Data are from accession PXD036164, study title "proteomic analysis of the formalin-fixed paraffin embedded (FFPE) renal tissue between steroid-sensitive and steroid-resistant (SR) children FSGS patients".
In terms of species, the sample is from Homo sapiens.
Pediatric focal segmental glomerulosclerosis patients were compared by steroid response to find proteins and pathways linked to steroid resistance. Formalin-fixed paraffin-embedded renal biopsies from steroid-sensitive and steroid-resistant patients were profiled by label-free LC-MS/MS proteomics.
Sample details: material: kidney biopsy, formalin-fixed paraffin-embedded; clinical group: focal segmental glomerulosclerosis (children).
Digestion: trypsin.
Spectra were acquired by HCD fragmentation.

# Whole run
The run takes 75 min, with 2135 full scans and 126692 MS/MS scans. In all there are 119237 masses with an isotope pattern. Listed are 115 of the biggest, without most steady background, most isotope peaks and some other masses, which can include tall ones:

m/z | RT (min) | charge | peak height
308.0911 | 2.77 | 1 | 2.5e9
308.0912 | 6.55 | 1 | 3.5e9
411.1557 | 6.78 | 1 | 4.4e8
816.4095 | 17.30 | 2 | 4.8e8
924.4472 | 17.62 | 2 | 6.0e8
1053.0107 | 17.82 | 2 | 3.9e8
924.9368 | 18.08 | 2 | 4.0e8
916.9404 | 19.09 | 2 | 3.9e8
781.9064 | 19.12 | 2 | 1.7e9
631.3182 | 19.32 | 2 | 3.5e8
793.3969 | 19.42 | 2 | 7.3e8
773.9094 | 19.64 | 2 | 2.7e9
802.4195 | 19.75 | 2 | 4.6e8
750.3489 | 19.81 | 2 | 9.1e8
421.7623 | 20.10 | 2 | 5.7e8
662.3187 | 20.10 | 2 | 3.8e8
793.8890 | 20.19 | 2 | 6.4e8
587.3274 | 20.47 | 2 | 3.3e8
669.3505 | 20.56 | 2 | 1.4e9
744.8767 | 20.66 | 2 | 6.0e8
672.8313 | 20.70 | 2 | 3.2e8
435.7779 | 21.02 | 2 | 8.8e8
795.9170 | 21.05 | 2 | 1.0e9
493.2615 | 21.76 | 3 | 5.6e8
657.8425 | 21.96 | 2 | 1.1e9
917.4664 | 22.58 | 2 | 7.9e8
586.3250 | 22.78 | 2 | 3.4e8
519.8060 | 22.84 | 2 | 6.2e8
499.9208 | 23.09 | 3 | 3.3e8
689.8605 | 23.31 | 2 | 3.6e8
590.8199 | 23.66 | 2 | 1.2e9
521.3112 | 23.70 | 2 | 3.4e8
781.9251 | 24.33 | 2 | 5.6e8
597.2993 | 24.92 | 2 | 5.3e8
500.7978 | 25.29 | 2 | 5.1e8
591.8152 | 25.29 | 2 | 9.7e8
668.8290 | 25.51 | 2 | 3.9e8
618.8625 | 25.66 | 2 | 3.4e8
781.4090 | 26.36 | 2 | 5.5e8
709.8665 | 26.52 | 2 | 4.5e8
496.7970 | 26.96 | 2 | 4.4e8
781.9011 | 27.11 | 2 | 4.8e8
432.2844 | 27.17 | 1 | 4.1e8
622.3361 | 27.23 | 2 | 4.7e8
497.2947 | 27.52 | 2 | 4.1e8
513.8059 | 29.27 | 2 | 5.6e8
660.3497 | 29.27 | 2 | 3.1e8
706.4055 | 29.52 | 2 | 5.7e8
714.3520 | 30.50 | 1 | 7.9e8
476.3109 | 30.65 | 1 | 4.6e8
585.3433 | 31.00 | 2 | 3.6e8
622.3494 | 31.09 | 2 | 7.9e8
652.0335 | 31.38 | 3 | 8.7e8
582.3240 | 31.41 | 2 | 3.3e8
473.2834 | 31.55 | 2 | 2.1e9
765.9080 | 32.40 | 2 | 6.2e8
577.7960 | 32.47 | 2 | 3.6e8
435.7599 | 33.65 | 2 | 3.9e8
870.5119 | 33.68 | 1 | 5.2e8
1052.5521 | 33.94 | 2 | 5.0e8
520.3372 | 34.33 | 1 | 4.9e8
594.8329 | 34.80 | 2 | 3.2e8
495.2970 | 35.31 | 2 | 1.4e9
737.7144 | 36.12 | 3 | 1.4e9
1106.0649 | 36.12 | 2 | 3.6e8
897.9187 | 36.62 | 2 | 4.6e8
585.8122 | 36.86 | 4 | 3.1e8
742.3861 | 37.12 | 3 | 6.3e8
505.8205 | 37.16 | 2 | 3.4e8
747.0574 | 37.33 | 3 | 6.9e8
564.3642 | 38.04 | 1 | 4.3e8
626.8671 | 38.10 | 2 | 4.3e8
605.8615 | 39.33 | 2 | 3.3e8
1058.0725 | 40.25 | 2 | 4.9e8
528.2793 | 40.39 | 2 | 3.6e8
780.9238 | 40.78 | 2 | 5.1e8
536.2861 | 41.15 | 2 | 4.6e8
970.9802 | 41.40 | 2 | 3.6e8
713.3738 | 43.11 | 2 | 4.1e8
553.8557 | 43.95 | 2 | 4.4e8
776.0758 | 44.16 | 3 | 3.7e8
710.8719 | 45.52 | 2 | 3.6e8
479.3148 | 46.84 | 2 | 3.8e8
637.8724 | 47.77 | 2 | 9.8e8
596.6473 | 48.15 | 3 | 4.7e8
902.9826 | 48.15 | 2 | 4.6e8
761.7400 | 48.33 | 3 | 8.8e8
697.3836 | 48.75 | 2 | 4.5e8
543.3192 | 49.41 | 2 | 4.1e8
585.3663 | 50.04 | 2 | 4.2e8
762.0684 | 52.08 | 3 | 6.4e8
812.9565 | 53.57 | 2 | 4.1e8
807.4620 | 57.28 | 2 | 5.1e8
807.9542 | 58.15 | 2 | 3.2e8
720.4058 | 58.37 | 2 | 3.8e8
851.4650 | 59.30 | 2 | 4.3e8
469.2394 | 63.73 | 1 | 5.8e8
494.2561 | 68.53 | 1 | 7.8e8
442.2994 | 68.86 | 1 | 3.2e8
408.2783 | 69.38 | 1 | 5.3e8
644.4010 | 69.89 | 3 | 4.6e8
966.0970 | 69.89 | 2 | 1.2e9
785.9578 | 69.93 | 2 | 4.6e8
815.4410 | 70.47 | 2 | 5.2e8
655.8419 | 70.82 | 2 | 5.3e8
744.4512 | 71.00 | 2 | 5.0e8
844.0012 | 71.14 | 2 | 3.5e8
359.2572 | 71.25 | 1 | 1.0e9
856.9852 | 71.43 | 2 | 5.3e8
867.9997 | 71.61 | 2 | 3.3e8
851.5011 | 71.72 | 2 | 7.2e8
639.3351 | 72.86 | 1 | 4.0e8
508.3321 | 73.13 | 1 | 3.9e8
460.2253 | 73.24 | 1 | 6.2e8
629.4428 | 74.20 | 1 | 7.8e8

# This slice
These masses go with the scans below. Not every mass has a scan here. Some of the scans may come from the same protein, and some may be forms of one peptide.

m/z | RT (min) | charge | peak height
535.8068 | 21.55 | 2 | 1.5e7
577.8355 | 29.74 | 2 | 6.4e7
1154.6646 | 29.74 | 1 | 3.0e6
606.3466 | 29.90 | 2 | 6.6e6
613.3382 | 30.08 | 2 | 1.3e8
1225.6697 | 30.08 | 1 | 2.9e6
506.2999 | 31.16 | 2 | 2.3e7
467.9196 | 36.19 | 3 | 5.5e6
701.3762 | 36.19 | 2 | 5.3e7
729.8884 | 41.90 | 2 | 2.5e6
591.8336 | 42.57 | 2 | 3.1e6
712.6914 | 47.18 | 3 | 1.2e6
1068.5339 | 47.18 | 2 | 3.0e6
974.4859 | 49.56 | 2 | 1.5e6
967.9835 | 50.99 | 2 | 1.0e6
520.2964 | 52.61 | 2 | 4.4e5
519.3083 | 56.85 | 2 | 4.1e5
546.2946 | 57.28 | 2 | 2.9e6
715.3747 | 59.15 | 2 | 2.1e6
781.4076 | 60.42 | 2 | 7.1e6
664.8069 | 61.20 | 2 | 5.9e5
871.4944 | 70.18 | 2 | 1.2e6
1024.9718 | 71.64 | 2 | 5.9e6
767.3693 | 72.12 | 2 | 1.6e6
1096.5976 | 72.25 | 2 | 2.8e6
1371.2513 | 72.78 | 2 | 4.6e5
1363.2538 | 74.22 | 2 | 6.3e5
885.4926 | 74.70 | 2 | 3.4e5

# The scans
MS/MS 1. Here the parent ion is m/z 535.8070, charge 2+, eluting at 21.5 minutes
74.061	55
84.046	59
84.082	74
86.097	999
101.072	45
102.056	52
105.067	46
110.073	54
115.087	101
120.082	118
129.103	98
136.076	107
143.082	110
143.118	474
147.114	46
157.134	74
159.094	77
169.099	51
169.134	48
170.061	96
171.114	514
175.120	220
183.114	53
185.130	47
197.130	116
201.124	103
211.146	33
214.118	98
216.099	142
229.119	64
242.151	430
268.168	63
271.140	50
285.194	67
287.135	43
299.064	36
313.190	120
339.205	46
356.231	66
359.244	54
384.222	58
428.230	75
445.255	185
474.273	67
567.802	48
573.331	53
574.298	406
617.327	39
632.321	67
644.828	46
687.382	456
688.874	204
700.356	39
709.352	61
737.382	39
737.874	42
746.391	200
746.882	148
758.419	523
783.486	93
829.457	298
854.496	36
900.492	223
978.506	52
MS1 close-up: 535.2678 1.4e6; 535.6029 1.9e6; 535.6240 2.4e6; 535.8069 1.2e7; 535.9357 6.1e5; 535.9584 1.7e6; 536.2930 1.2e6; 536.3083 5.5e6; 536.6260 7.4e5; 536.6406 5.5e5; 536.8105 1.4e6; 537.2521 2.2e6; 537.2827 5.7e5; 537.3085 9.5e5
Annotated peaks: 175.120 -> y1, 445.255 -> y3, 574.298 -> y4, 687.382 -> y5, 758.419 -> y6, 829.457 -> y7, 900.492 -> y8, 171.114 -> b2, 242.151 -> b3, 313.190 -> b4, 384.222 -> b5, 428.230 -> y3-NH3, 143.118 -> a2, 285.194 -> a4, 356.231 -> a5, 115.087 -> internal AA-CO, 143.082 -> internal AA, 157.134 -> internal LA-CO, 185.130 -> internal LA, 214.118 -> internal AAA, 271.140 -> internal NK[Formyl], 84.046 -> imm(E-H2O), 86.097 -> imm(L/I), 102.056 -> imm(E)
Peptide: GLAAALENK[Formyl]R
Posterior probability: 90%
Source protein: Glutathione hydrolase 1 proenzyme (GGT1, P19440)

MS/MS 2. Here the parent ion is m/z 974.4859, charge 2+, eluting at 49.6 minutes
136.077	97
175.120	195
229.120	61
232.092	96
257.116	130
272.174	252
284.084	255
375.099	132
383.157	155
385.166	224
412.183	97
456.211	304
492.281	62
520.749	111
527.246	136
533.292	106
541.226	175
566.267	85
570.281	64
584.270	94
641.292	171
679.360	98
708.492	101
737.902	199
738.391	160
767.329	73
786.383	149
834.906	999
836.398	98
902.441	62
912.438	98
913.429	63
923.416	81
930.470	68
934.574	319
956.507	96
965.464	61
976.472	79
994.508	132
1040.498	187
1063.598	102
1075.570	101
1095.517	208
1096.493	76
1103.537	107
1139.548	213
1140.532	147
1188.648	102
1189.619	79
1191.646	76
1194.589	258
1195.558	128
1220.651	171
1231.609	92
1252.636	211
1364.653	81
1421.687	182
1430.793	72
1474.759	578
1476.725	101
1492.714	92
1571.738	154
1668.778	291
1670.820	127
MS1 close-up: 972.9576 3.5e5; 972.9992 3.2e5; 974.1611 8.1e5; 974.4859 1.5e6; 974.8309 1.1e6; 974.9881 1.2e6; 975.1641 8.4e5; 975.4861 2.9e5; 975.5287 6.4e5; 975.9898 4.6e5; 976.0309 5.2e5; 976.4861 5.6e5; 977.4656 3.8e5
Annotated peaks: 175.120 -> y1, 566.267 -> y4, 679.360 -> y5, 923.416 -> y7, 1095.517 -> y9, 1194.589 -> y10, 1364.653 -> y12, 1421.687 -> y13, 1492.714 -> y14, 257.116 -> b2, 385.166 -> b3, 456.211 -> b4, 527.246 -> b5, 584.270 -> b6, 641.292 -> b7, 229.120 -> a2, 965.464 -> p-H2O^2+, 136.077 -> imm(Y)
Peptide: [Formyl]-DIQAAGGIVTAEDLNNYR
Posterior probability: 90%
Source protein: Glutathione hydrolase 1 proenzyme (GGT1, P19440) (or a close relative)

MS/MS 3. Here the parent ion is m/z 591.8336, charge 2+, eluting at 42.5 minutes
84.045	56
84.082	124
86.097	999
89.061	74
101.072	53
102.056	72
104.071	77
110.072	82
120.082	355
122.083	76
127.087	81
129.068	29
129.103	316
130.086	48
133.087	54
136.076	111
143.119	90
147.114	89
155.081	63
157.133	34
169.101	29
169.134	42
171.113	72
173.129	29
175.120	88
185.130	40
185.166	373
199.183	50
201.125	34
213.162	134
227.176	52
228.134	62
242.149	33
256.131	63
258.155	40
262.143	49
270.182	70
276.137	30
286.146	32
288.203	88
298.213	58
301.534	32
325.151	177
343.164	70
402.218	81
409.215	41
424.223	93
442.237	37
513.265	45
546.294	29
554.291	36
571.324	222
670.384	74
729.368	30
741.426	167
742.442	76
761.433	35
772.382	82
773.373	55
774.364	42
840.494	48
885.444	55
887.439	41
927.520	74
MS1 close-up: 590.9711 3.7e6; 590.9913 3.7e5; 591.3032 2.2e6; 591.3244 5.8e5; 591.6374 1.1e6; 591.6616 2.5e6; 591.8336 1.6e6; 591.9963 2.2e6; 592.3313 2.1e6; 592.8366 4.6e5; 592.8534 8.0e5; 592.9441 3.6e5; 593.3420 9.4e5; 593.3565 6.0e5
Annotated peaks: 175.120 -> y1, 288.203 -> y2, 571.324 -> y5, 670.384 -> y6, 741.426 -> y7, 840.494 -> y8, 927.520 -> y9, 256.131 -> b3, 343.164 -> b4, 442.237 -> b5, 513.265 -> b6, 554.291 -> y5-NH3, 325.151 -> b4-H2O, 424.223 -> b5-H2O, 228.134 -> a3, 270.182 -> internal VAV, 84.045 -> imm(E-H2O), 86.097 -> imm(L/I), 102.056 -> imm(E)
Peptide: [Formyl]-GGLSVAVPGEIR
Posterior probability: 80%
Source protein: Glutathione hydrolase 1 proenzyme (GGT1, P19440) (or a close relative), if the peptide is right

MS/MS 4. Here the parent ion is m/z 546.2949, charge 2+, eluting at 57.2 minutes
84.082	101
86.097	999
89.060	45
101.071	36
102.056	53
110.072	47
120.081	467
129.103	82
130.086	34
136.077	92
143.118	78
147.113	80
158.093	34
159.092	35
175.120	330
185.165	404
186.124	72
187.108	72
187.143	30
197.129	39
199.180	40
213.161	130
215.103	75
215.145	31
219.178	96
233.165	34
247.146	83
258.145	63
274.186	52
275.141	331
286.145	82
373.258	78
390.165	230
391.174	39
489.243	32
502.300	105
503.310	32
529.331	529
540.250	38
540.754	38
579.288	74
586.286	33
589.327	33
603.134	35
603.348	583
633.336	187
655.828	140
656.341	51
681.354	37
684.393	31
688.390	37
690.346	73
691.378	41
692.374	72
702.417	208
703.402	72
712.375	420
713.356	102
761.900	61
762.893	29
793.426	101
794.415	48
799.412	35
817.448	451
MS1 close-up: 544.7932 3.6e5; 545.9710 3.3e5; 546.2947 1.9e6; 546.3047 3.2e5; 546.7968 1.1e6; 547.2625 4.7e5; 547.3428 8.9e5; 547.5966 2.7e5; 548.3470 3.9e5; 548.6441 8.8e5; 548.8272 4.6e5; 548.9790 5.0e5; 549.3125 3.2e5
Annotated peaks: 175.120 -> y1, 274.186 -> y2, 373.258 -> y3, 502.300 -> y4, 603.348 -> y5, 702.417 -> y6, 817.448 -> y7, 275.141 -> b2, 390.165 -> b3, 158.093 -> y1-NH3, 247.146 -> a2, 102.056 -> imm(E), 120.081 -> imm(F)
Peptide: [Formyl]-FVDVTEVVR
Posterior probability: 75%
Source protein: Glutathione hydrolase 1 proenzyme (GGT1, P19440) (or a close relative), if the peptide is right

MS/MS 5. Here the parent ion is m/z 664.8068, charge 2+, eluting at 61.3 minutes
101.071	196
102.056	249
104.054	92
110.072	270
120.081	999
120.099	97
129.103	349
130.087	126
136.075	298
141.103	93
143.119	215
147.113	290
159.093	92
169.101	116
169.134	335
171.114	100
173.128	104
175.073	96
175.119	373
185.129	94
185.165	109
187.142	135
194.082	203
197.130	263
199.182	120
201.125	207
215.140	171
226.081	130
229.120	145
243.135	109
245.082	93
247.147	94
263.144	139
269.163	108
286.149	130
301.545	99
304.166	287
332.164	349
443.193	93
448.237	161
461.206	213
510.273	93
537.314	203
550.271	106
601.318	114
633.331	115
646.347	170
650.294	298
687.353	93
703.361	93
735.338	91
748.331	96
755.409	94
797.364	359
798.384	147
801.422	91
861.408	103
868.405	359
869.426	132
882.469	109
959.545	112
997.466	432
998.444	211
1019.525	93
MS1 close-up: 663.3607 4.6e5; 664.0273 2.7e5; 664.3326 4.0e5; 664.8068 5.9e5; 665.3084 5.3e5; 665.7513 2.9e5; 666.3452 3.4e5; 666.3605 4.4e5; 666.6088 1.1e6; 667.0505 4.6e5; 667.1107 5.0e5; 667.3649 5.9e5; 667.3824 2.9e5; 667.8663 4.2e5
Annotated peaks: 175.119 -> y1, 448.237 -> y3, 650.294 -> y5, 797.364 -> y6, 868.405 -> y7, 997.466 -> y8, 332.164 -> b3, 461.206 -> b4, 443.193 -> b4-H2O, 748.331 -> b7-H2O, 304.166 -> a3, 102.056 -> imm(E), 120.081 -> imm(F)
Peptide: [Formyl]-FGVEAFSDC[Carbamidomethyl]LR
Posterior probability: 85%
Source protein: D-beta-hydroxybutyrate dehydrogenase, mitochondrial (BDH1, Q02338)

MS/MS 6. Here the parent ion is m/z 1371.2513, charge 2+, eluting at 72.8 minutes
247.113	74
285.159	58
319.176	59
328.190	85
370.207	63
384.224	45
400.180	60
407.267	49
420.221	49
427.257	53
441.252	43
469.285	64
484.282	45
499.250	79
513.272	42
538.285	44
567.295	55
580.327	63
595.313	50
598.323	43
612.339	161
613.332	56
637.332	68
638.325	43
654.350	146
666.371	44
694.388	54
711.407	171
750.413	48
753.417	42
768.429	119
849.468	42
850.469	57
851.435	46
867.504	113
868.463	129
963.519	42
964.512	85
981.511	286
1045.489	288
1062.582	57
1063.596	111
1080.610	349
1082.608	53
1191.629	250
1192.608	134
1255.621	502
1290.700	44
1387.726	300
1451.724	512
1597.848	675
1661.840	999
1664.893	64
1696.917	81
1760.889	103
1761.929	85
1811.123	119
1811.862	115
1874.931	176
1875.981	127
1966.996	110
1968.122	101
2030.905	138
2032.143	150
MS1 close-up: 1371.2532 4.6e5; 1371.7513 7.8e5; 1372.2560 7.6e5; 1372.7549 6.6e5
Annotated peaks: 319.176 -> y3, 420.221 -> y4, 567.295 -> y5, 1045.489 -> y9, 1255.621 -> y11, 1451.724 -> y13, 328.190 -> b3, 427.257 -> b4, 484.282 -> b5, 612.339 -> b6, 711.407 -> b7, 768.429 -> b8, 867.504 -> b9, 1080.610 -> b11, 1191.629 -> y11-CH4SO, 595.313 -> b6-NH3, 694.388 -> b7-NH3, 750.413 -> b8-H2O, 850.469 -> b9-NH3, 963.519 -> b10-H2O, 964.512 -> b10-NH3, 1062.582 -> b11-H2O, 1063.596 -> b11-NH3, 285.159 -> internal VGQ, 384.224 -> internal VGQV, 407.267 -> internal VPIP
Peptide: LVDVGQVGVNVPIPVPLPM[Oxidation]FSFTGSR
Posterior probability: 80%
Competing matches: LVDVGQVGVNVPIPVPLP[Oxidation]MFSFTGSR, 20%
These differ only in where the modification sits.
Source protein: Methylmalonate-semialdehyde/malonate-semialdehyde dehydrogenase [acylating], mitochondrial (ALDH6A1, Q02252)

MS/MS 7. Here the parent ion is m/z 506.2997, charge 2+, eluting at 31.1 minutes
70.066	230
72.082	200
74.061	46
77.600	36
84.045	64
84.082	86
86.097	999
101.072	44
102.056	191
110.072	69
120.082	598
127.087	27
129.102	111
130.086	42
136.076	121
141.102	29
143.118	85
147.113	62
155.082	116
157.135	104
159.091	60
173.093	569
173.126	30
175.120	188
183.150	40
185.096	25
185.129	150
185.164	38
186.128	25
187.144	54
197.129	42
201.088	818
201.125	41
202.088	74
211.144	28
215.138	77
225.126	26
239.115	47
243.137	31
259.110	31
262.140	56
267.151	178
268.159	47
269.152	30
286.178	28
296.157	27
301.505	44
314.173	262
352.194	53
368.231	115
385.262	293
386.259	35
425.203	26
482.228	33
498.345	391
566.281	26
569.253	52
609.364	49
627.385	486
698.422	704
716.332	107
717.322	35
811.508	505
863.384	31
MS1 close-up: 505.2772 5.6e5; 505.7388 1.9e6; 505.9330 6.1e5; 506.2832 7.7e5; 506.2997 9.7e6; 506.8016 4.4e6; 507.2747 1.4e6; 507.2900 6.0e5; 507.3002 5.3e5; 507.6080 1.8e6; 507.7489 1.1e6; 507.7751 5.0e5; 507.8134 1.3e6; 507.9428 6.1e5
Annotated peaks: 175.120 -> y1, 385.262 -> y3, 498.345 -> y4, 627.385 -> y5, 698.422 -> y6, 811.508 -> y7, 201.088 -> b2, 314.173 -> b3, 368.231 -> y3-NH3, 173.093 -> a2, 286.178 -> a3, 157.135 -> internal LA-CO, 183.150 -> internal LP-CO, 185.129 -> internal LA, 211.144 -> internal LP, 215.138 -> internal EL-CO, 225.126 -> internal EL-H2O, 243.137 -> internal EL, 70.066 -> imm(P), 84.045 -> imm(E-H2O), 86.097 -> imm(L/I), 102.056 -> imm(E)
Peptide: AELAELPLR
Posterior probability: 99%
Source protein: Vacuolar protein sorting-associated protein 35 (VPS35, Q96QK1)

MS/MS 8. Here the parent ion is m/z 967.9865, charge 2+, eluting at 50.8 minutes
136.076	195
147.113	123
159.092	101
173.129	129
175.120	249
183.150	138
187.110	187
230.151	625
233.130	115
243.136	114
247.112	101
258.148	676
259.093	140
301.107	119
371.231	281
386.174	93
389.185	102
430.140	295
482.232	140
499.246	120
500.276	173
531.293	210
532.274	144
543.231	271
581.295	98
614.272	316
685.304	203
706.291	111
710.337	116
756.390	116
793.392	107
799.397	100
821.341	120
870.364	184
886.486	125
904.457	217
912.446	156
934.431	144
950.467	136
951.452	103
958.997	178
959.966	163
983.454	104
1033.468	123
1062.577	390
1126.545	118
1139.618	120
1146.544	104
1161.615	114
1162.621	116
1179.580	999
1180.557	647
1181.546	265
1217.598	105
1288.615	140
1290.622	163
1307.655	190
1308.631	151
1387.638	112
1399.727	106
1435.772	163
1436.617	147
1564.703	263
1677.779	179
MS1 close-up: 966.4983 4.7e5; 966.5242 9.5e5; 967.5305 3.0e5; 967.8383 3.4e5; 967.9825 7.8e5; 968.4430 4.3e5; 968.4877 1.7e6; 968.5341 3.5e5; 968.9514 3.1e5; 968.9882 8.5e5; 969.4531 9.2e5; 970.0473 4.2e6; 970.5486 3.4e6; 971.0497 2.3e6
Annotated peaks: 175.120 -> y1, 482.232 -> y3, 581.295 -> y4, 710.337 -> y5, 870.364 -> y6, 983.454 -> y7, 1179.580 -> y9, 1307.655 -> y10, 258.148 -> b2, 371.231 -> b3, 500.276 -> b4, 756.390 -> b6, 1290.622 -> y10-NH3, 230.151 -> a2, 958.997 -> p-H2O^2+
Peptide: [Carbamidomethyl]-TVIEQQPVLC[Carbamidomethyl]EVFC[Carbamidomethyl]R
Posterior probability: 70%
Source protein: Glutathione hydrolase 1 proenzyme (GGT1, P19440) (or a close relative), if the peptide is right

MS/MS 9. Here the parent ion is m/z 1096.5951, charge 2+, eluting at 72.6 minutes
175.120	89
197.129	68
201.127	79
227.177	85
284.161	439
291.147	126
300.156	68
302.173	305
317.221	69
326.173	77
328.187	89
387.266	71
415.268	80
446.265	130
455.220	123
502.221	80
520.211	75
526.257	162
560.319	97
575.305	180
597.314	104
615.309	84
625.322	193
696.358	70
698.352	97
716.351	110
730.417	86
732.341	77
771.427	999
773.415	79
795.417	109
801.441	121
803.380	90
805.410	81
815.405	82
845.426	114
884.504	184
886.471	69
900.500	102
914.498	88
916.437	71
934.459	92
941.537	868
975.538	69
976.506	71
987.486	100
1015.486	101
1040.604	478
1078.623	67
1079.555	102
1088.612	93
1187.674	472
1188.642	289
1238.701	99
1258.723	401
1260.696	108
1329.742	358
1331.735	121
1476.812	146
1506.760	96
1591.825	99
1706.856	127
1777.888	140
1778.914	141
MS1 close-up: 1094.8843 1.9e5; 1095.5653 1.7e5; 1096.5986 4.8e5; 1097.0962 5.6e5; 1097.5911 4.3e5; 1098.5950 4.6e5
Annotated peaks: 317.221 -> y3, 446.265 -> y4, 575.305 -> y5, 771.427 -> y7, 884.504 -> y8, 941.537 -> y9, 1040.604 -> y10, 1187.674 -> y11, 1258.723 -> y12, 1329.742 -> y13, 1476.812 -> y14, 1591.825 -> y15, 1706.856 -> y16, 1777.888 -> y17, 302.173 -> b3, 716.351 -> b7, 934.459 -> b9, 845.426 -> y16-NH3^2+, 284.161 -> b3-H2O, 916.437 -> b9-H2O, 987.486 -> b10-H2O, 197.129 -> internal PV, 227.177 -> internal II, 300.156 -> internal IAD, 326.173 -> internal PVE, 526.257 -> internal PVEEA, 625.322 -> internal PVEEAV
Peptide: TSIIADDFAAFVGLPVEEAVK
Posterior probability: 90%
Source protein: COP9 signalosome complex subunit 8 (COPS8, Q99627)

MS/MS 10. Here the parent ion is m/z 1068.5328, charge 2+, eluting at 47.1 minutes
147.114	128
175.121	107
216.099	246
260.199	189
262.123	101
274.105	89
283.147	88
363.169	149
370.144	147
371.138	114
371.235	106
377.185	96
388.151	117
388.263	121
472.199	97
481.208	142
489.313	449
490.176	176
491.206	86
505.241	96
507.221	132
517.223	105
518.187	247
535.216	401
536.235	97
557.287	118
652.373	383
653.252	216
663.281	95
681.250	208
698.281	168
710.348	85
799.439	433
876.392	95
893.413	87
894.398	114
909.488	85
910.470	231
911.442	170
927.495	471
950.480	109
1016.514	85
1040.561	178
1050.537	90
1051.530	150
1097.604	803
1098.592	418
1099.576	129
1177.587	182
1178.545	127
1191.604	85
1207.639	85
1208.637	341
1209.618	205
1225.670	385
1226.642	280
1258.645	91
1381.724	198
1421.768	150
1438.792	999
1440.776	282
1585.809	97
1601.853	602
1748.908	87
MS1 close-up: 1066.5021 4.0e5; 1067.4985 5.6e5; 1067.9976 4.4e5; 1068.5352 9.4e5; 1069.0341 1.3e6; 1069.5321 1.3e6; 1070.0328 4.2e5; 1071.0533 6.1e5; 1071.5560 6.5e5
Annotated peaks: 147.114 -> y1, 260.199 -> y2, 388.263 -> y3, 652.373 -> y5, 799.439 -> y6, 927.495 -> y7, 1097.604 -> y9, 1225.670 -> y10, 1438.792 -> y12, 1601.853 -> y13, 1748.908 -> y14, 274.105 -> b3, 388.151 -> b4, 535.216 -> b5, 698.281 -> b6, 371.235 -> y3-NH3, 909.488 -> y7-H2O, 910.470 -> y7-NH3, 1207.639 -> y10-H2O, 1208.637 -> y10-NH3, 1421.768 -> y12-NH3, 518.187 -> b5-NH3, 681.250 -> b6-NH3, 507.221 -> a5, 216.099 -> internal TN, 363.169 -> internal TNF, 377.185 -> internal YGK[Formyl], 505.241 -> internal YGK[Formyl]Q
Peptide: GDTNFYGK[Formyl]QGIQFYTQLK
Posterior probability: 90%
Source protein: Methylmalonate-semialdehyde/malonate-semialdehyde dehydrogenase [acylating], mitochondrial (ALDH6A1, Q02252)

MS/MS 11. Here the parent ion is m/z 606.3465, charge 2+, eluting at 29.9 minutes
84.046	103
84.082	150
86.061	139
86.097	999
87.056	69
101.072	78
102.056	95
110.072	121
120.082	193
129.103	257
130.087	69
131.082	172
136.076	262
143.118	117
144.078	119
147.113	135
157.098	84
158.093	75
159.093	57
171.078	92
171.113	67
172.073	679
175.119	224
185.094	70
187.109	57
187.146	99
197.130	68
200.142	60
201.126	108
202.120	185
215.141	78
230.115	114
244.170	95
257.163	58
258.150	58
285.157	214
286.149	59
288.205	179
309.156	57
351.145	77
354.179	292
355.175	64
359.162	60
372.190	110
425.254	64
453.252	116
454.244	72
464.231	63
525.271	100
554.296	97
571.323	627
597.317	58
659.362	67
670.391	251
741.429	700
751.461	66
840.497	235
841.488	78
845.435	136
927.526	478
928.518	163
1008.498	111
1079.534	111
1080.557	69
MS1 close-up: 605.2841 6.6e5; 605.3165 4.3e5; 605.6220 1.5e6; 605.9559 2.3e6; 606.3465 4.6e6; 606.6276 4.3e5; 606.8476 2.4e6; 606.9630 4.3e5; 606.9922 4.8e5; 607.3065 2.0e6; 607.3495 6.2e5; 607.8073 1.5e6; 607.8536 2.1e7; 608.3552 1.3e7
Annotated peaks: 175.119 -> y1, 288.205 -> y2, 571.323 -> y5, 670.391 -> y6, 741.429 -> y7, 840.497 -> y8, 927.526 -> y9, 172.073 -> b2, 285.157 -> b3, 372.190 -> b4, 158.093 -> y1-NH3, 554.296 -> y5-NH3, 354.179 -> b4-H2O, 453.252 -> b5-H2O, 87.056 -> a1, 144.078 -> a2, 257.163 -> a3, 143.118 -> internal GL-CO, 171.113 -> internal GL, 187.109 -> internal SV, 197.130 -> internal VP, 201.126 -> internal LS, 84.046 -> imm(E-H2O), 86.097 -> imm(L/I), 102.056 -> imm(E)
Peptide: [Carbamidomethyl]-GGLSVAVPGEIR
Posterior probability: 70%
Source protein: Glutathione hydrolase 1 proenzyme (GGT1, P19440) (or a close relative), if the peptide is right

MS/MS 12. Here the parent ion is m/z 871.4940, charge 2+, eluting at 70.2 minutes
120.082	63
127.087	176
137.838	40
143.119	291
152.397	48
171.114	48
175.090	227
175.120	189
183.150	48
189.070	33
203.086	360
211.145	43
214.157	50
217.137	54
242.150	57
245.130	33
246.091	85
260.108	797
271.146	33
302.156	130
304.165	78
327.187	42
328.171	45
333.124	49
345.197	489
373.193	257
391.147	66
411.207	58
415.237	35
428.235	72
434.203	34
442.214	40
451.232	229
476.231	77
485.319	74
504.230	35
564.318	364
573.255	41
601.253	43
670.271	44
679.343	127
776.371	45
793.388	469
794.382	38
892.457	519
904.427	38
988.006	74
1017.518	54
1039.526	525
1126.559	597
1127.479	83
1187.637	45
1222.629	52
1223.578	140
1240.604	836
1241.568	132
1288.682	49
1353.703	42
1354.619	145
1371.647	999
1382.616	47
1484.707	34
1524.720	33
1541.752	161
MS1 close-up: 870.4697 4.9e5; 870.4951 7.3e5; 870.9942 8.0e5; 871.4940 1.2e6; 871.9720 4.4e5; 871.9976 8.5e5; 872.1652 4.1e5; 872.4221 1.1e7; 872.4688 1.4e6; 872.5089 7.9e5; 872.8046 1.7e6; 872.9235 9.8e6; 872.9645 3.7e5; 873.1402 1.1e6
Annotated peaks: 175.120 -> y1, 904.427 -> y7, 1017.518 -> y8, 1187.637 -> y10, 1288.682 -> y11, 242.150 -> b2, 214.157 -> a2
Peptide: QIVLTGILEQVVNC[Carbamidomethyl]R
Posterior probability: 65%
Source protein: Vacuolar protein sorting-associated protein 35 (VPS35, Q96QK1), if the peptide is right

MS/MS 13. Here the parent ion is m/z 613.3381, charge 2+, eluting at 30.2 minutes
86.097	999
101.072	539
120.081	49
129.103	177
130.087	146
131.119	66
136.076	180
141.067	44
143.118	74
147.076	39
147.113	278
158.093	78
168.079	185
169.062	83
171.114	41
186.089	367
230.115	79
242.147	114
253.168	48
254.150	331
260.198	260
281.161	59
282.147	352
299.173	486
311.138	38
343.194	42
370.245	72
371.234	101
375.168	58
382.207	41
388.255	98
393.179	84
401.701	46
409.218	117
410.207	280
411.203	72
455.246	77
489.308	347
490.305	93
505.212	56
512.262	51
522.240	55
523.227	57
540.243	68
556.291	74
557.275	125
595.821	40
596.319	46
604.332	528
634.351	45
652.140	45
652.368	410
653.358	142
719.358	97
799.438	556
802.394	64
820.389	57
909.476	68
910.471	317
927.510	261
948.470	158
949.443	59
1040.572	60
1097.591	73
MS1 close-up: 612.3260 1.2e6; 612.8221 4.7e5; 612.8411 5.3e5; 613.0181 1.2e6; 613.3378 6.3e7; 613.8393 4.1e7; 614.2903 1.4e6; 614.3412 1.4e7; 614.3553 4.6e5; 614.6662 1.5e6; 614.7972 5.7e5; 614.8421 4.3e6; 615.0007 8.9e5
Compared with scan 10, this peptide measures about 910.39 Da lighter. Shared peaks include that scan's y1, y2, y3, y5, y6, y7 and y9.
Annotated peaks: 147.113 -> y1, 260.198 -> y2, 388.255 -> y3, 489.308 -> y4, 652.368 -> y5, 799.438 -> y6, 927.510 -> y7, 1040.572 -> y8, 1097.591 -> y9, 186.089 -> b2, 299.173 -> b3, 129.103 -> y1-H2O, 130.087 -> y1-NH3, 370.245 -> y3-H2O, 371.234 -> y3-NH3, 634.351 -> y5-H2O, 909.476 -> y7-H2O, 910.471 -> y7-NH3, 455.246 -> y7-H2O^2+, 168.079 -> b2-H2O, 169.062 -> b2-NH3, 281.161 -> b3-H2O, 282.147 -> b3-NH3, 409.218 -> b4-H2O, 410.207 -> b4-NH3, 556.291 -> b5-H2O, 557.275 -> b5-NH3, 719.358 -> b6-H2O, 820.389 -> b7-H2O, 948.470 -> b8-H2O, 949.443 -> b8-NH3, 101.072 -> a1, 158.093 -> a2, 604.332 -> p-H2O^2+, 143.118 -> internal GI-CO, 171.114 -> internal GI, 230.115 -> internal TQ, 311.138 -> internal FY, 375.168 -> internal YTQ-H2O, 393.179 -> internal YTQ, 540.243 -> internal QFYT, 86.097 -> imm(L/I), 120.081 -> imm(F), 136.076 -> imm(Y)
Peptide: QGIQFYTQLK
Posterior probability: 99%
Source protein: Methylmalonate-semialdehyde/malonate-semialdehyde dehydrogenase [acylating], mitochondrial (ALDH6A1, Q02252)

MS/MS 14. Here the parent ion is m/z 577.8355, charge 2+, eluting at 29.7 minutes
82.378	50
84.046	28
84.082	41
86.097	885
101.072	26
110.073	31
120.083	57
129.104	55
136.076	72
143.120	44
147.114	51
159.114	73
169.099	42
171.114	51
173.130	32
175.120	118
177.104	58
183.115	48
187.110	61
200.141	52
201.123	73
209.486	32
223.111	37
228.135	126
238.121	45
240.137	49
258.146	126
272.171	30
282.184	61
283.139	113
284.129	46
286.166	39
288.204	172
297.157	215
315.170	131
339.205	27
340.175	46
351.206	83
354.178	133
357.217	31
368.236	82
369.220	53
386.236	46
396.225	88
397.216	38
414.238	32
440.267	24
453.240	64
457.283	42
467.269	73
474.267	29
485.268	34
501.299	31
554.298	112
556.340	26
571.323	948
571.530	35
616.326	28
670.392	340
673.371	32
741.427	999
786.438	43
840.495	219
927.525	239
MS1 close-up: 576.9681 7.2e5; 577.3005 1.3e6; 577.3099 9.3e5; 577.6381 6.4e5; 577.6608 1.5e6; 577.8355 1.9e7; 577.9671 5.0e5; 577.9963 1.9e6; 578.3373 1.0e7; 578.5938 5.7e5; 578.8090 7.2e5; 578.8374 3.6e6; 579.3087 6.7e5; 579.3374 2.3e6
Annotated peaks: 175.120 -> y1, 288.204 -> y2, 474.267 -> y4, 571.323 -> y5, 670.392 -> y6, 741.427 -> y7, 840.495 -> y8, 927.525 -> y9, 228.135 -> b3, 315.170 -> b4, 414.238 -> b5, 485.268 -> b6, 554.298 -> y5-NH3, 297.157 -> b4-H2O, 396.225 -> b5-H2O, 467.269 -> b6-H2O, 200.141 -> a3, 143.120 -> internal GL-CO, 159.114 -> internal SV-CO, 169.099 -> internal SV-H2O, 171.114 -> internal GL, 173.130 -> internal LS-CO, 183.115 -> internal LS-H2O, 187.110 -> internal SV, 201.123 -> internal LS, 240.137 -> internal GLS-H2O, 258.146 -> internal GLS, 357.217 -> internal GLSV, 84.046 -> imm(E-H2O), 86.097 -> imm(L/I)
Peptide: GGLSVAVPGEIR
Posterior probability: 99%
Source protein: Glutathione hydrolase 1 proenzyme (GGT1, P19440) (or a close relative)

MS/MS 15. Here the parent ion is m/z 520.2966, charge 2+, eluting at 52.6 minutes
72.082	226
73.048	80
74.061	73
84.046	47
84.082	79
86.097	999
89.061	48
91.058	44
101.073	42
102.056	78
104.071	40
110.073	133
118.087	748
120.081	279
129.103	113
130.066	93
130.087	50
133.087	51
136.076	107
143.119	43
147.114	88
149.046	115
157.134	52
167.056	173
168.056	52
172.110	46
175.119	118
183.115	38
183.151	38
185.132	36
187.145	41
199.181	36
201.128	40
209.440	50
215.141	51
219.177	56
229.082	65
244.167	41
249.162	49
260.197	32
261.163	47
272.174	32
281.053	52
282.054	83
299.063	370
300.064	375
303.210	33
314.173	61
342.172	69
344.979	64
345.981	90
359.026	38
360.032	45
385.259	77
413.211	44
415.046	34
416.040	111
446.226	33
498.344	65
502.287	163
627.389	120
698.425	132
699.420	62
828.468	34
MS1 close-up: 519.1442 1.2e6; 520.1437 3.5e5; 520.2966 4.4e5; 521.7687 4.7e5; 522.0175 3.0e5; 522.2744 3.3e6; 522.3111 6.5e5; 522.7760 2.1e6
Against scan 7, this peptide measures about 27.99 Da heavier. The peaks in common include scan 7's y1, y3, y4, y5 and y6. Shifted by that mass: that scan's b2 to 229.082, b3 to 342.172.
Annotated peaks: 175.119 -> y1, 385.259 -> y3, 498.344 -> y4, 627.389 -> y5, 698.425 -> y6, 229.082 -> b2, 342.172 -> b3, 413.211 -> b4, 314.173 -> a3, 84.046 -> imm(E-H2O), 86.097 -> imm(L/I), 102.056 -> imm(E)
Peptide: [Formyl]-AELAELPLR
Posterior probability: 70%
Source protein: Vacuolar protein sorting-associated protein 35 (VPS35, Q96QK1), if the peptide is right

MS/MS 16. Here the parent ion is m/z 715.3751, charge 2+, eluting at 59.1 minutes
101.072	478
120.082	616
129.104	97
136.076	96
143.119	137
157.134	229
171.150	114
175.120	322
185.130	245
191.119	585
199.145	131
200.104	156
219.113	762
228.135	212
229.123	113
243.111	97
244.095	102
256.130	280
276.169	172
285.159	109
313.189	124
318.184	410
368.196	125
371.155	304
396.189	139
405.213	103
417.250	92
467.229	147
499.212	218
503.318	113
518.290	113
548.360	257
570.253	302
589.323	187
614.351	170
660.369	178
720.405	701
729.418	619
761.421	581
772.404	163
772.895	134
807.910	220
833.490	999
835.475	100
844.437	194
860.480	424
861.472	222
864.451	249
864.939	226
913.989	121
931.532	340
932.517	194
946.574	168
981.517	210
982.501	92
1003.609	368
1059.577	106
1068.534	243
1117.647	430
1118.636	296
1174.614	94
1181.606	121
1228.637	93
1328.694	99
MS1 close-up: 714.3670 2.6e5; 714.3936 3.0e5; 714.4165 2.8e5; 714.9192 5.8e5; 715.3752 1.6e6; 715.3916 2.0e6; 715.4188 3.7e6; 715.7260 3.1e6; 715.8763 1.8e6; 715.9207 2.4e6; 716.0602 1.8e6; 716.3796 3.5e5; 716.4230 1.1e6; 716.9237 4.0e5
Annotated peaks: 175.120 -> y1, 276.169 -> y2, 405.213 -> y3, 518.290 -> y4, 589.323 -> y5, 660.369 -> y6, 761.421 -> y7, 860.480 -> y8, 931.532 -> y9, 1059.577 -> y10, 1174.614 -> y11, 256.130 -> b2, 371.155 -> b3, 499.212 -> b4, 570.253 -> b5, 228.135 -> a2, 101.072 -> imm(Q)
Peptide: [Formyl]-NIDQAVTAALETR
Posterior probability: 90%
Source protein: Glutathione hydrolase 1 proenzyme (GGT1, P19440) (or a close relative)

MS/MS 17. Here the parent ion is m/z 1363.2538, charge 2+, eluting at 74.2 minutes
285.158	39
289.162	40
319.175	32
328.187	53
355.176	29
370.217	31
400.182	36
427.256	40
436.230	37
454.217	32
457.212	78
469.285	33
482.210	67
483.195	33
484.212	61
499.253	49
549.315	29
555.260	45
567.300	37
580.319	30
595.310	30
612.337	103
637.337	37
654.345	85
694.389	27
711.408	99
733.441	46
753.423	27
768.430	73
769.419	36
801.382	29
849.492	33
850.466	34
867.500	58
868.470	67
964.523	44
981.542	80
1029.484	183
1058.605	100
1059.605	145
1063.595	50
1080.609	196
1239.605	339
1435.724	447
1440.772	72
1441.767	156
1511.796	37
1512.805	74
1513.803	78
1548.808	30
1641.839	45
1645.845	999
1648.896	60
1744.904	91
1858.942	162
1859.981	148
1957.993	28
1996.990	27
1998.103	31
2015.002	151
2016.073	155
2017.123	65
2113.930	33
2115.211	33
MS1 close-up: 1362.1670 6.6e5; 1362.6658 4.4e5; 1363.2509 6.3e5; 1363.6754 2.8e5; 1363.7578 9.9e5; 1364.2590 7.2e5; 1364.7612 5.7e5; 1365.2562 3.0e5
Annotated peaks: 319.175 -> y3, 801.382 -> y7, 1029.484 -> y9, 1239.605 -> y11, 1435.724 -> y13, 1548.808 -> y14, 1645.845 -> y15, 328.187 -> b3, 427.256 -> b4, 612.337 -> b6, 711.408 -> b7, 768.430 -> b8, 867.500 -> b9, 981.542 -> b10, 1080.609 -> b11, 595.310 -> b6-NH3, 694.389 -> b7-NH3, 849.492 -> b9-H2O, 850.466 -> b9-NH3, 964.523 -> b10-NH3, 1063.595 -> b11-NH3, 285.158 -> internal VGQ, 400.182 -> internal DVGQ
Peptide: LVDVGQVGVNVPIPVPLPMFSFTGSR
Posterior probability: 99%
Source protein: Methylmalonate-semialdehyde/malonate-semialdehyde dehydrogenase [acylating], mitochondrial (ALDH6A1, Q02252)

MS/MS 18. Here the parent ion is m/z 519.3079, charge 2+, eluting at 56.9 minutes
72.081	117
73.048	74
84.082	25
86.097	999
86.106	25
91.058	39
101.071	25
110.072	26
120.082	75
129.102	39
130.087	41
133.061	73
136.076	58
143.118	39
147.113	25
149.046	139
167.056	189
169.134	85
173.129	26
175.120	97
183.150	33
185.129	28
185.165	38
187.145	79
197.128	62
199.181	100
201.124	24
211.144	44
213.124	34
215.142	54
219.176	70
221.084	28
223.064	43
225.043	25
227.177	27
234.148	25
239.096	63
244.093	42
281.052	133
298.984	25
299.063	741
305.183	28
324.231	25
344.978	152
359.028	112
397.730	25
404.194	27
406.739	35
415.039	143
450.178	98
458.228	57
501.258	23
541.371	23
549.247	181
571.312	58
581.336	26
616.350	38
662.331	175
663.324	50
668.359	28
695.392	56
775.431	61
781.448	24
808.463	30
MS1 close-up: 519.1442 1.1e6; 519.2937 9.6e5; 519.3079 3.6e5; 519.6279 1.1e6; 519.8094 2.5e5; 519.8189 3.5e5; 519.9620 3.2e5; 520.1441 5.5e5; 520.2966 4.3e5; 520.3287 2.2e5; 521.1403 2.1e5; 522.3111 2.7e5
Annotated peaks: 147.113 -> y1, 581.336 -> y5, 668.359 -> y6, 781.448 -> y7, 129.102 -> y1-H2O, 130.087 -> y1-NH3, 72.081 -> imm(V), 84.082 -> imm(K-NH3), 86.097 -> imm(L/I), 101.071 -> imm(Q), 120.082 -> imm(F)
Peptide: KQLSSTVFK
Posterior probability: 98%
Source protein: Fanconi anemia group D2 protein (FANCD2, Q9BXW9)
Likely co-fragmented peptide: LTDQLPLIIVC[Carbamidomethyl]DR (3+, m/z 519.29): 175.120 -> y1, 450.178 -> y3, 458.228 -> b4, 549.247 -> y4, 571.312 -> b5, 662.331 -> y5

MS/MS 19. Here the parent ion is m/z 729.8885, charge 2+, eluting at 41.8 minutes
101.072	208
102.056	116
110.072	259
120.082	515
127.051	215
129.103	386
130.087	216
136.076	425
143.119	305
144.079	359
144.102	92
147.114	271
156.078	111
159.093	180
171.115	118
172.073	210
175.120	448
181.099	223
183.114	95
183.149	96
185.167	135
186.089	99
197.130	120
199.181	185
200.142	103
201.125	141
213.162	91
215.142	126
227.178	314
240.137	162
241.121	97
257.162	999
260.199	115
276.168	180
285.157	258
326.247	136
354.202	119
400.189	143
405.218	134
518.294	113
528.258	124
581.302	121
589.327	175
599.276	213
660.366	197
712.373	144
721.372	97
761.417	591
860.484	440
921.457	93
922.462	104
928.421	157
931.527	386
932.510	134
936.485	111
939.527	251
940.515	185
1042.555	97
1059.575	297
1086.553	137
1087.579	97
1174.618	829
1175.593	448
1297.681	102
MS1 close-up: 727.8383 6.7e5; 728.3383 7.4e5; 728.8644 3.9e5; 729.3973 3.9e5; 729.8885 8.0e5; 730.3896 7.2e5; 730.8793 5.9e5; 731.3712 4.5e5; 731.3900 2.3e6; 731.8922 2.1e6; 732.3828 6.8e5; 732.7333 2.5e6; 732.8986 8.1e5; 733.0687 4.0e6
Compared with scan 16, this peptide measures about 29.03 Da heavier. Recurring here: scan 16's y4, y5, y6, y7, y8, y9, y10 and y11. Moved by the same mass: scan 16's b2 to 285.157, b3 to 400.189, b5 to 599.276.
Annotated peaks: 175.120 -> y1, 276.168 -> y2, 518.294 -> y4, 589.327 -> y5, 660.366 -> y6, 761.417 -> y7, 860.484 -> y8, 931.527 -> y9, 1059.575 -> y10, 1174.618 -> y11, 172.073 -> b1, 285.157 -> b2, 400.189 -> b3, 599.276 -> b5, 1042.555 -> y10-NH3, 144.079 -> a1, 257.162 -> a2, 721.372 -> p-NH3^2+, 143.119 -> internal AV-CO, 171.115 -> internal AV, 183.114 -> internal VT-H2O, 201.125 -> internal VT, 101.072 -> imm(Q), 102.056 -> imm(E)
Peptide: [Carbamidomethyl]-NIDQAVTAALETR
Posterior probability: 90%
Source protein: Glutathione hydrolase 1 proenzyme (GGT1, P19440) (or a close relative)

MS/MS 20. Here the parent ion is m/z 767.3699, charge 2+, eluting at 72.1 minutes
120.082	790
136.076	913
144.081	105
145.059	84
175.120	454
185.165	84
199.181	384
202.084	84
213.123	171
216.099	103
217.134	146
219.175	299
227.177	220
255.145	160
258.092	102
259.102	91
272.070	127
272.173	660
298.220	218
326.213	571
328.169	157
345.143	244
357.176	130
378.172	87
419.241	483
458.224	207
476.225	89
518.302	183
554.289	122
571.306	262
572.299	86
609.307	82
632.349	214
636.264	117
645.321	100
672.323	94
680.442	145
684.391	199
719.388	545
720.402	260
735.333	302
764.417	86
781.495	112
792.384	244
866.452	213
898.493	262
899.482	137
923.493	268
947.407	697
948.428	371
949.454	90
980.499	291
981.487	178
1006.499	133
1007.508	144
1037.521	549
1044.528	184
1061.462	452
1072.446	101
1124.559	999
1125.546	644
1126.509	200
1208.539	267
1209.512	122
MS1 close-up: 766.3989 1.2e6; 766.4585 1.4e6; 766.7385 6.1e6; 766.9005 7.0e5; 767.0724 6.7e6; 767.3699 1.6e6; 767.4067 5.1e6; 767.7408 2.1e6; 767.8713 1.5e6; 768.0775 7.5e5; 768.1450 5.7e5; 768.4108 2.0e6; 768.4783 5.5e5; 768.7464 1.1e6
Annotated peaks: 175.120 -> y1, 476.225 -> y3, 636.264 -> y4, 735.333 -> y5, 947.407 -> y7, 1061.462 -> y8, 1208.539 -> y9, 213.123 -> b2, 326.213 -> b3, 684.391 -> b6, 898.493 -> b8, 458.224 -> y3-H2O, 298.220 -> a3, 120.082 -> imm(F)
Peptide: [Formyl]-LALFNPDVC[Carbamidomethyl]WDR
Posterior probability: 85%
Source protein: Cytochrome c oxidase subunit NDUFA4 (NDUFA4, O00483)

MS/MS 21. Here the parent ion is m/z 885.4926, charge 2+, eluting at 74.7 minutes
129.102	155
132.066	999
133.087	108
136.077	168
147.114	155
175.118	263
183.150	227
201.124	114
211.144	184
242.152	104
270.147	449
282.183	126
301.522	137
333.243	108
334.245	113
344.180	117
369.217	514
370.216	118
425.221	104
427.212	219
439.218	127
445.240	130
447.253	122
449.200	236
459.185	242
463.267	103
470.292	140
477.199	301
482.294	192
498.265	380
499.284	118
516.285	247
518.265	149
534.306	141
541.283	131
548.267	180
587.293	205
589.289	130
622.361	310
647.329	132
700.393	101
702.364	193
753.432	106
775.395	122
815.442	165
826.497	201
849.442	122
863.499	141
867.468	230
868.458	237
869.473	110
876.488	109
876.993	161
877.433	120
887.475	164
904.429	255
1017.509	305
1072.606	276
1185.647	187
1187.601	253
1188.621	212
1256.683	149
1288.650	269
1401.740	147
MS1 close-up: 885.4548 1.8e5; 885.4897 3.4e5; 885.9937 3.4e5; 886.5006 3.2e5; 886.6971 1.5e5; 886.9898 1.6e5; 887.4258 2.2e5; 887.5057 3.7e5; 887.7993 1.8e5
Annotated peaks: 175.118 -> y1, 449.200 -> y3, 548.267 -> y4, 647.329 -> y5, 775.395 -> y6, 904.429 -> y7, 1017.509 -> y8, 1187.601 -> y10, 1288.650 -> y11, 1401.740 -> y12, 270.147 -> b2, 369.217 -> b3, 482.294 -> b4, 622.361 -> b6-H2O, 242.152 -> a2, 876.488 -> p-H2O^2+, 876.993 -> p-H2O^2+ isotope
Peptide: [Formyl]-QIVLTGILEQVVNC[Carbamidomethyl]R
Posterior probability: 90%
Source protein: Vacuolar protein sorting-associated protein 35 (VPS35, Q96QK1)

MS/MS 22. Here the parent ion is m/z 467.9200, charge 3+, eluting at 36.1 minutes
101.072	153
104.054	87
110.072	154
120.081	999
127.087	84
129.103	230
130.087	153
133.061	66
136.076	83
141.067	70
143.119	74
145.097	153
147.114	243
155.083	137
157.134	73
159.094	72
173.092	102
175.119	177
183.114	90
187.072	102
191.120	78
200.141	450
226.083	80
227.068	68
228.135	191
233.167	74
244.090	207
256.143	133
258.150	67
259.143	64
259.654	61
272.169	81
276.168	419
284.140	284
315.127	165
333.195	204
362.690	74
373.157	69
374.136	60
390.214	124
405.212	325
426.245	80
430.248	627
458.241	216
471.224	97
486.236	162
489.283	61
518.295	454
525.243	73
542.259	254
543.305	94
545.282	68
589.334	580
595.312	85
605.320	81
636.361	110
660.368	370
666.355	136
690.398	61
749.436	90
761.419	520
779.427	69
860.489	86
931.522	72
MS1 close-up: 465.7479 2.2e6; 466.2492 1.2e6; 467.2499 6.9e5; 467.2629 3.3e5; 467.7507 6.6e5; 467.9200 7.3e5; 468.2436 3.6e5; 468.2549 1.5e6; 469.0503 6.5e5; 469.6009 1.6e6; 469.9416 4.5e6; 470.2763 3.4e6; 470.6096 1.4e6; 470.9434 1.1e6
Compared with scan 19, the neutral mass is about 57.02 Da lighter. Recurring here: that scan's y1, y2, y4, y5, y6, y7, y8 and y9. Shifted by that mass: scan 19's b2 to 228.135, b5 to 542.259.
Annotated peaks: 175.119 -> y1, 276.168 -> y2, 405.212 -> y3, 518.295 -> y4, 259.654 -> y4^2+, 589.334 -> y5, 660.368 -> y6, 761.419 -> y7, 860.489 -> y8, 931.522 -> y9, 228.135 -> b2, 471.224 -> b4, 542.259 -> b5, 259.143 -> y2-NH3, 200.141 -> a2, 101.072 -> imm(Q)
Peptide: NIDQAVTAALETR
Posterior probability: 99%
Source protein: Glutathione hydrolase 1 proenzyme (GGT1, P19440) (or a close relative)

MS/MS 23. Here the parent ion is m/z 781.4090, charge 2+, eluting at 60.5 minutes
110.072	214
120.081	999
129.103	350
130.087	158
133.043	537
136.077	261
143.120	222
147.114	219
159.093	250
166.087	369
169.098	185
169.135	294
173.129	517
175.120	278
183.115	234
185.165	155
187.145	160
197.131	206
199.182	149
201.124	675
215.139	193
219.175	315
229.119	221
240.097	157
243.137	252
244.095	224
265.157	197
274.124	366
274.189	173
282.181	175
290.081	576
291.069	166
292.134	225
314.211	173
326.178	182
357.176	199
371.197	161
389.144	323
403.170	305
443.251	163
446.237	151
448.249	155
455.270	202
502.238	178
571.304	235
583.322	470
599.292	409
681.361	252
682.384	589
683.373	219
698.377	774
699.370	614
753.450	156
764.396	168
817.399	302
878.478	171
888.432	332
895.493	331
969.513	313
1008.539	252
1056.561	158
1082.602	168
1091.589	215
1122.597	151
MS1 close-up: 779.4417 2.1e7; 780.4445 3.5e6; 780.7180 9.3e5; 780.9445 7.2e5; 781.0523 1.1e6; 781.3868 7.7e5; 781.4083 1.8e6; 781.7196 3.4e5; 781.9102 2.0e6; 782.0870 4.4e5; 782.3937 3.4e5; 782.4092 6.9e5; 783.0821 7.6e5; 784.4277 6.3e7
Annotated peaks: 166.087 -> y1, 265.157 -> y2, 201.124 -> b2, 314.211 -> b3, 443.251 -> b4, 571.304 -> b5, 699.370 -> b6, 895.493 -> b8, 183.115 -> b2-H2O, 681.361 -> b6-H2O, 878.478 -> b8-NH3, 173.129 -> a2, 371.197 -> internal IEQ, 502.238 -> internal VLC[Carbamidomethyl]E, 599.292 -> internal PVLC[Carbamidomethyl]E, 120.081 -> imm(F), 133.043 -> imm(C(cam))
Peptide: TVIEQQPVLC[Carbamidomethyl]EVF
Posterior probability: 99%
Source protein: Glutathione hydrolase 1 proenzyme (GGT1, P19440) (or a close relative)

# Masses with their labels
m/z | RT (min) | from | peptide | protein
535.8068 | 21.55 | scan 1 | GLAAALENK[Formyl]R | GGT1
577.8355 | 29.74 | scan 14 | GGLSVAVPGEIR | GGT1 (or a close relative)
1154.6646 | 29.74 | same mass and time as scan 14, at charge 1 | GGLSVAVPGEIR | GGT1 (or a close relative)
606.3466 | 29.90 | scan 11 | [Carbamidomethyl]-GGLSVAVPGEIR (uncertain) | GGT1 (or a close relative), if the peptide is right
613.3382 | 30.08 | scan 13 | QGIQFYTQLK | ALDH6A1
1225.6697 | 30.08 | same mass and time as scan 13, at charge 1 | QGIQFYTQLK | ALDH6A1
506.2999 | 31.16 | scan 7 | AELAELPLR | VPS35
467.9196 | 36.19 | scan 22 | NIDQAVTAALETR | GGT1 (or a close relative)
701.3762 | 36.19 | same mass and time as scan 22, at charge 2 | NIDQAVTAALETR | GGT1 (or a close relative)
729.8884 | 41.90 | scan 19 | [Carbamidomethyl]-NIDQAVTAALETR | GGT1 (or a close relative)
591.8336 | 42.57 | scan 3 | [Formyl]-GGLSVAVPGEIR (uncertain) | GGT1 (or a close relative), if the peptide is right
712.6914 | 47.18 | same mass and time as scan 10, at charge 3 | GDTNFYGK[Formyl]QGIQFYTQLK | ALDH6A1
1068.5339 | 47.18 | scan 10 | GDTNFYGK[Formyl]QGIQFYTQLK | ALDH6A1
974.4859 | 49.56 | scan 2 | [Formyl]-DIQAAGGIVTAEDLNNYR | GGT1 (or a close relative)
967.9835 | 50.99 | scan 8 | [Carbamidomethyl]-TVIEQQPVLC[Carbamidomethyl]EVFC[Carbamidomethyl]R (uncertain) | GGT1 (or a close relative), if the peptide is right
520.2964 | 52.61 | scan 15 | [Formyl]-AELAELPLR (uncertain) | VPS35, if the peptide is right
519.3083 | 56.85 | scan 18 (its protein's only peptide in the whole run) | KQLSSTVFK | FANCD2 (rests on one peptide)
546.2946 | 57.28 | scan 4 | [Formyl]-FVDVTEVVR (uncertain) | GGT1 (or a close relative), if the peptide is right
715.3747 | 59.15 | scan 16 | [Formyl]-NIDQAVTAALETR | GGT1 (or a close relative)
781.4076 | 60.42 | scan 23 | TVIEQQPVLC[Carbamidomethyl]EVF | GGT1 (or a close relative)
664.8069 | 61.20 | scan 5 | [Formyl]-FGVEAFSDC[Carbamidomethyl]LR | BDH1
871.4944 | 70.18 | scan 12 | QIVLTGILEQVVNC[Carbamidomethyl]R (uncertain) | VPS35, if the peptide is right
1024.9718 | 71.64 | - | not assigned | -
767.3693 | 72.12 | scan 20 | [Formyl]-LALFNPDVC[Carbamidomethyl]WDR | NDUFA4
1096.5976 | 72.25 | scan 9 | TSIIADDFAAFVGLPVEEAVK | COPS8
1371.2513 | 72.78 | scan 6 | LVDVGQVGVNVPIPVPLPM[Oxidation]FSFTGSR (site uncertain) | ALDH6A1
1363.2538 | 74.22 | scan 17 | LVDVGQVGVNVPIPVPLPMFSFTGSR | ALDH6A1
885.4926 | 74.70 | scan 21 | [Formyl]-QIVLTGILEQVVNC[Carbamidomethyl]R | VPS35

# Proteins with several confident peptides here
- Scans 1, 2, 14, 16, 19, 22 and 23: 5 peptides of Glutathione hydrolase 1 proenzyme (GGT1, P19440). These scans cover residues 128-139, 173-195, 240-257 and 518-530 of its 569 residues. 4 of the peptides could also come from a close relative. Scans 3, 4, 8 and 11 may belong here too.
- Scans 6, 10, 13 and 17: 3 peptides of Methylmalonate-semialdehyde/malonate-semialdehyde dehydrogenase [acylating], mitochondrial (ALDH6A1, Q02252). These scans cover residues 463-488 and 493-510 of its 535 residues.
- Scans 7 and 21: 2 peptides of Vacuolar protein sorting-associated protein 35 (VPS35, Q96QK1). These scans cover residues 240-254 and 574-582 of its 796 residues. Scans 12 and 15 may belong here too.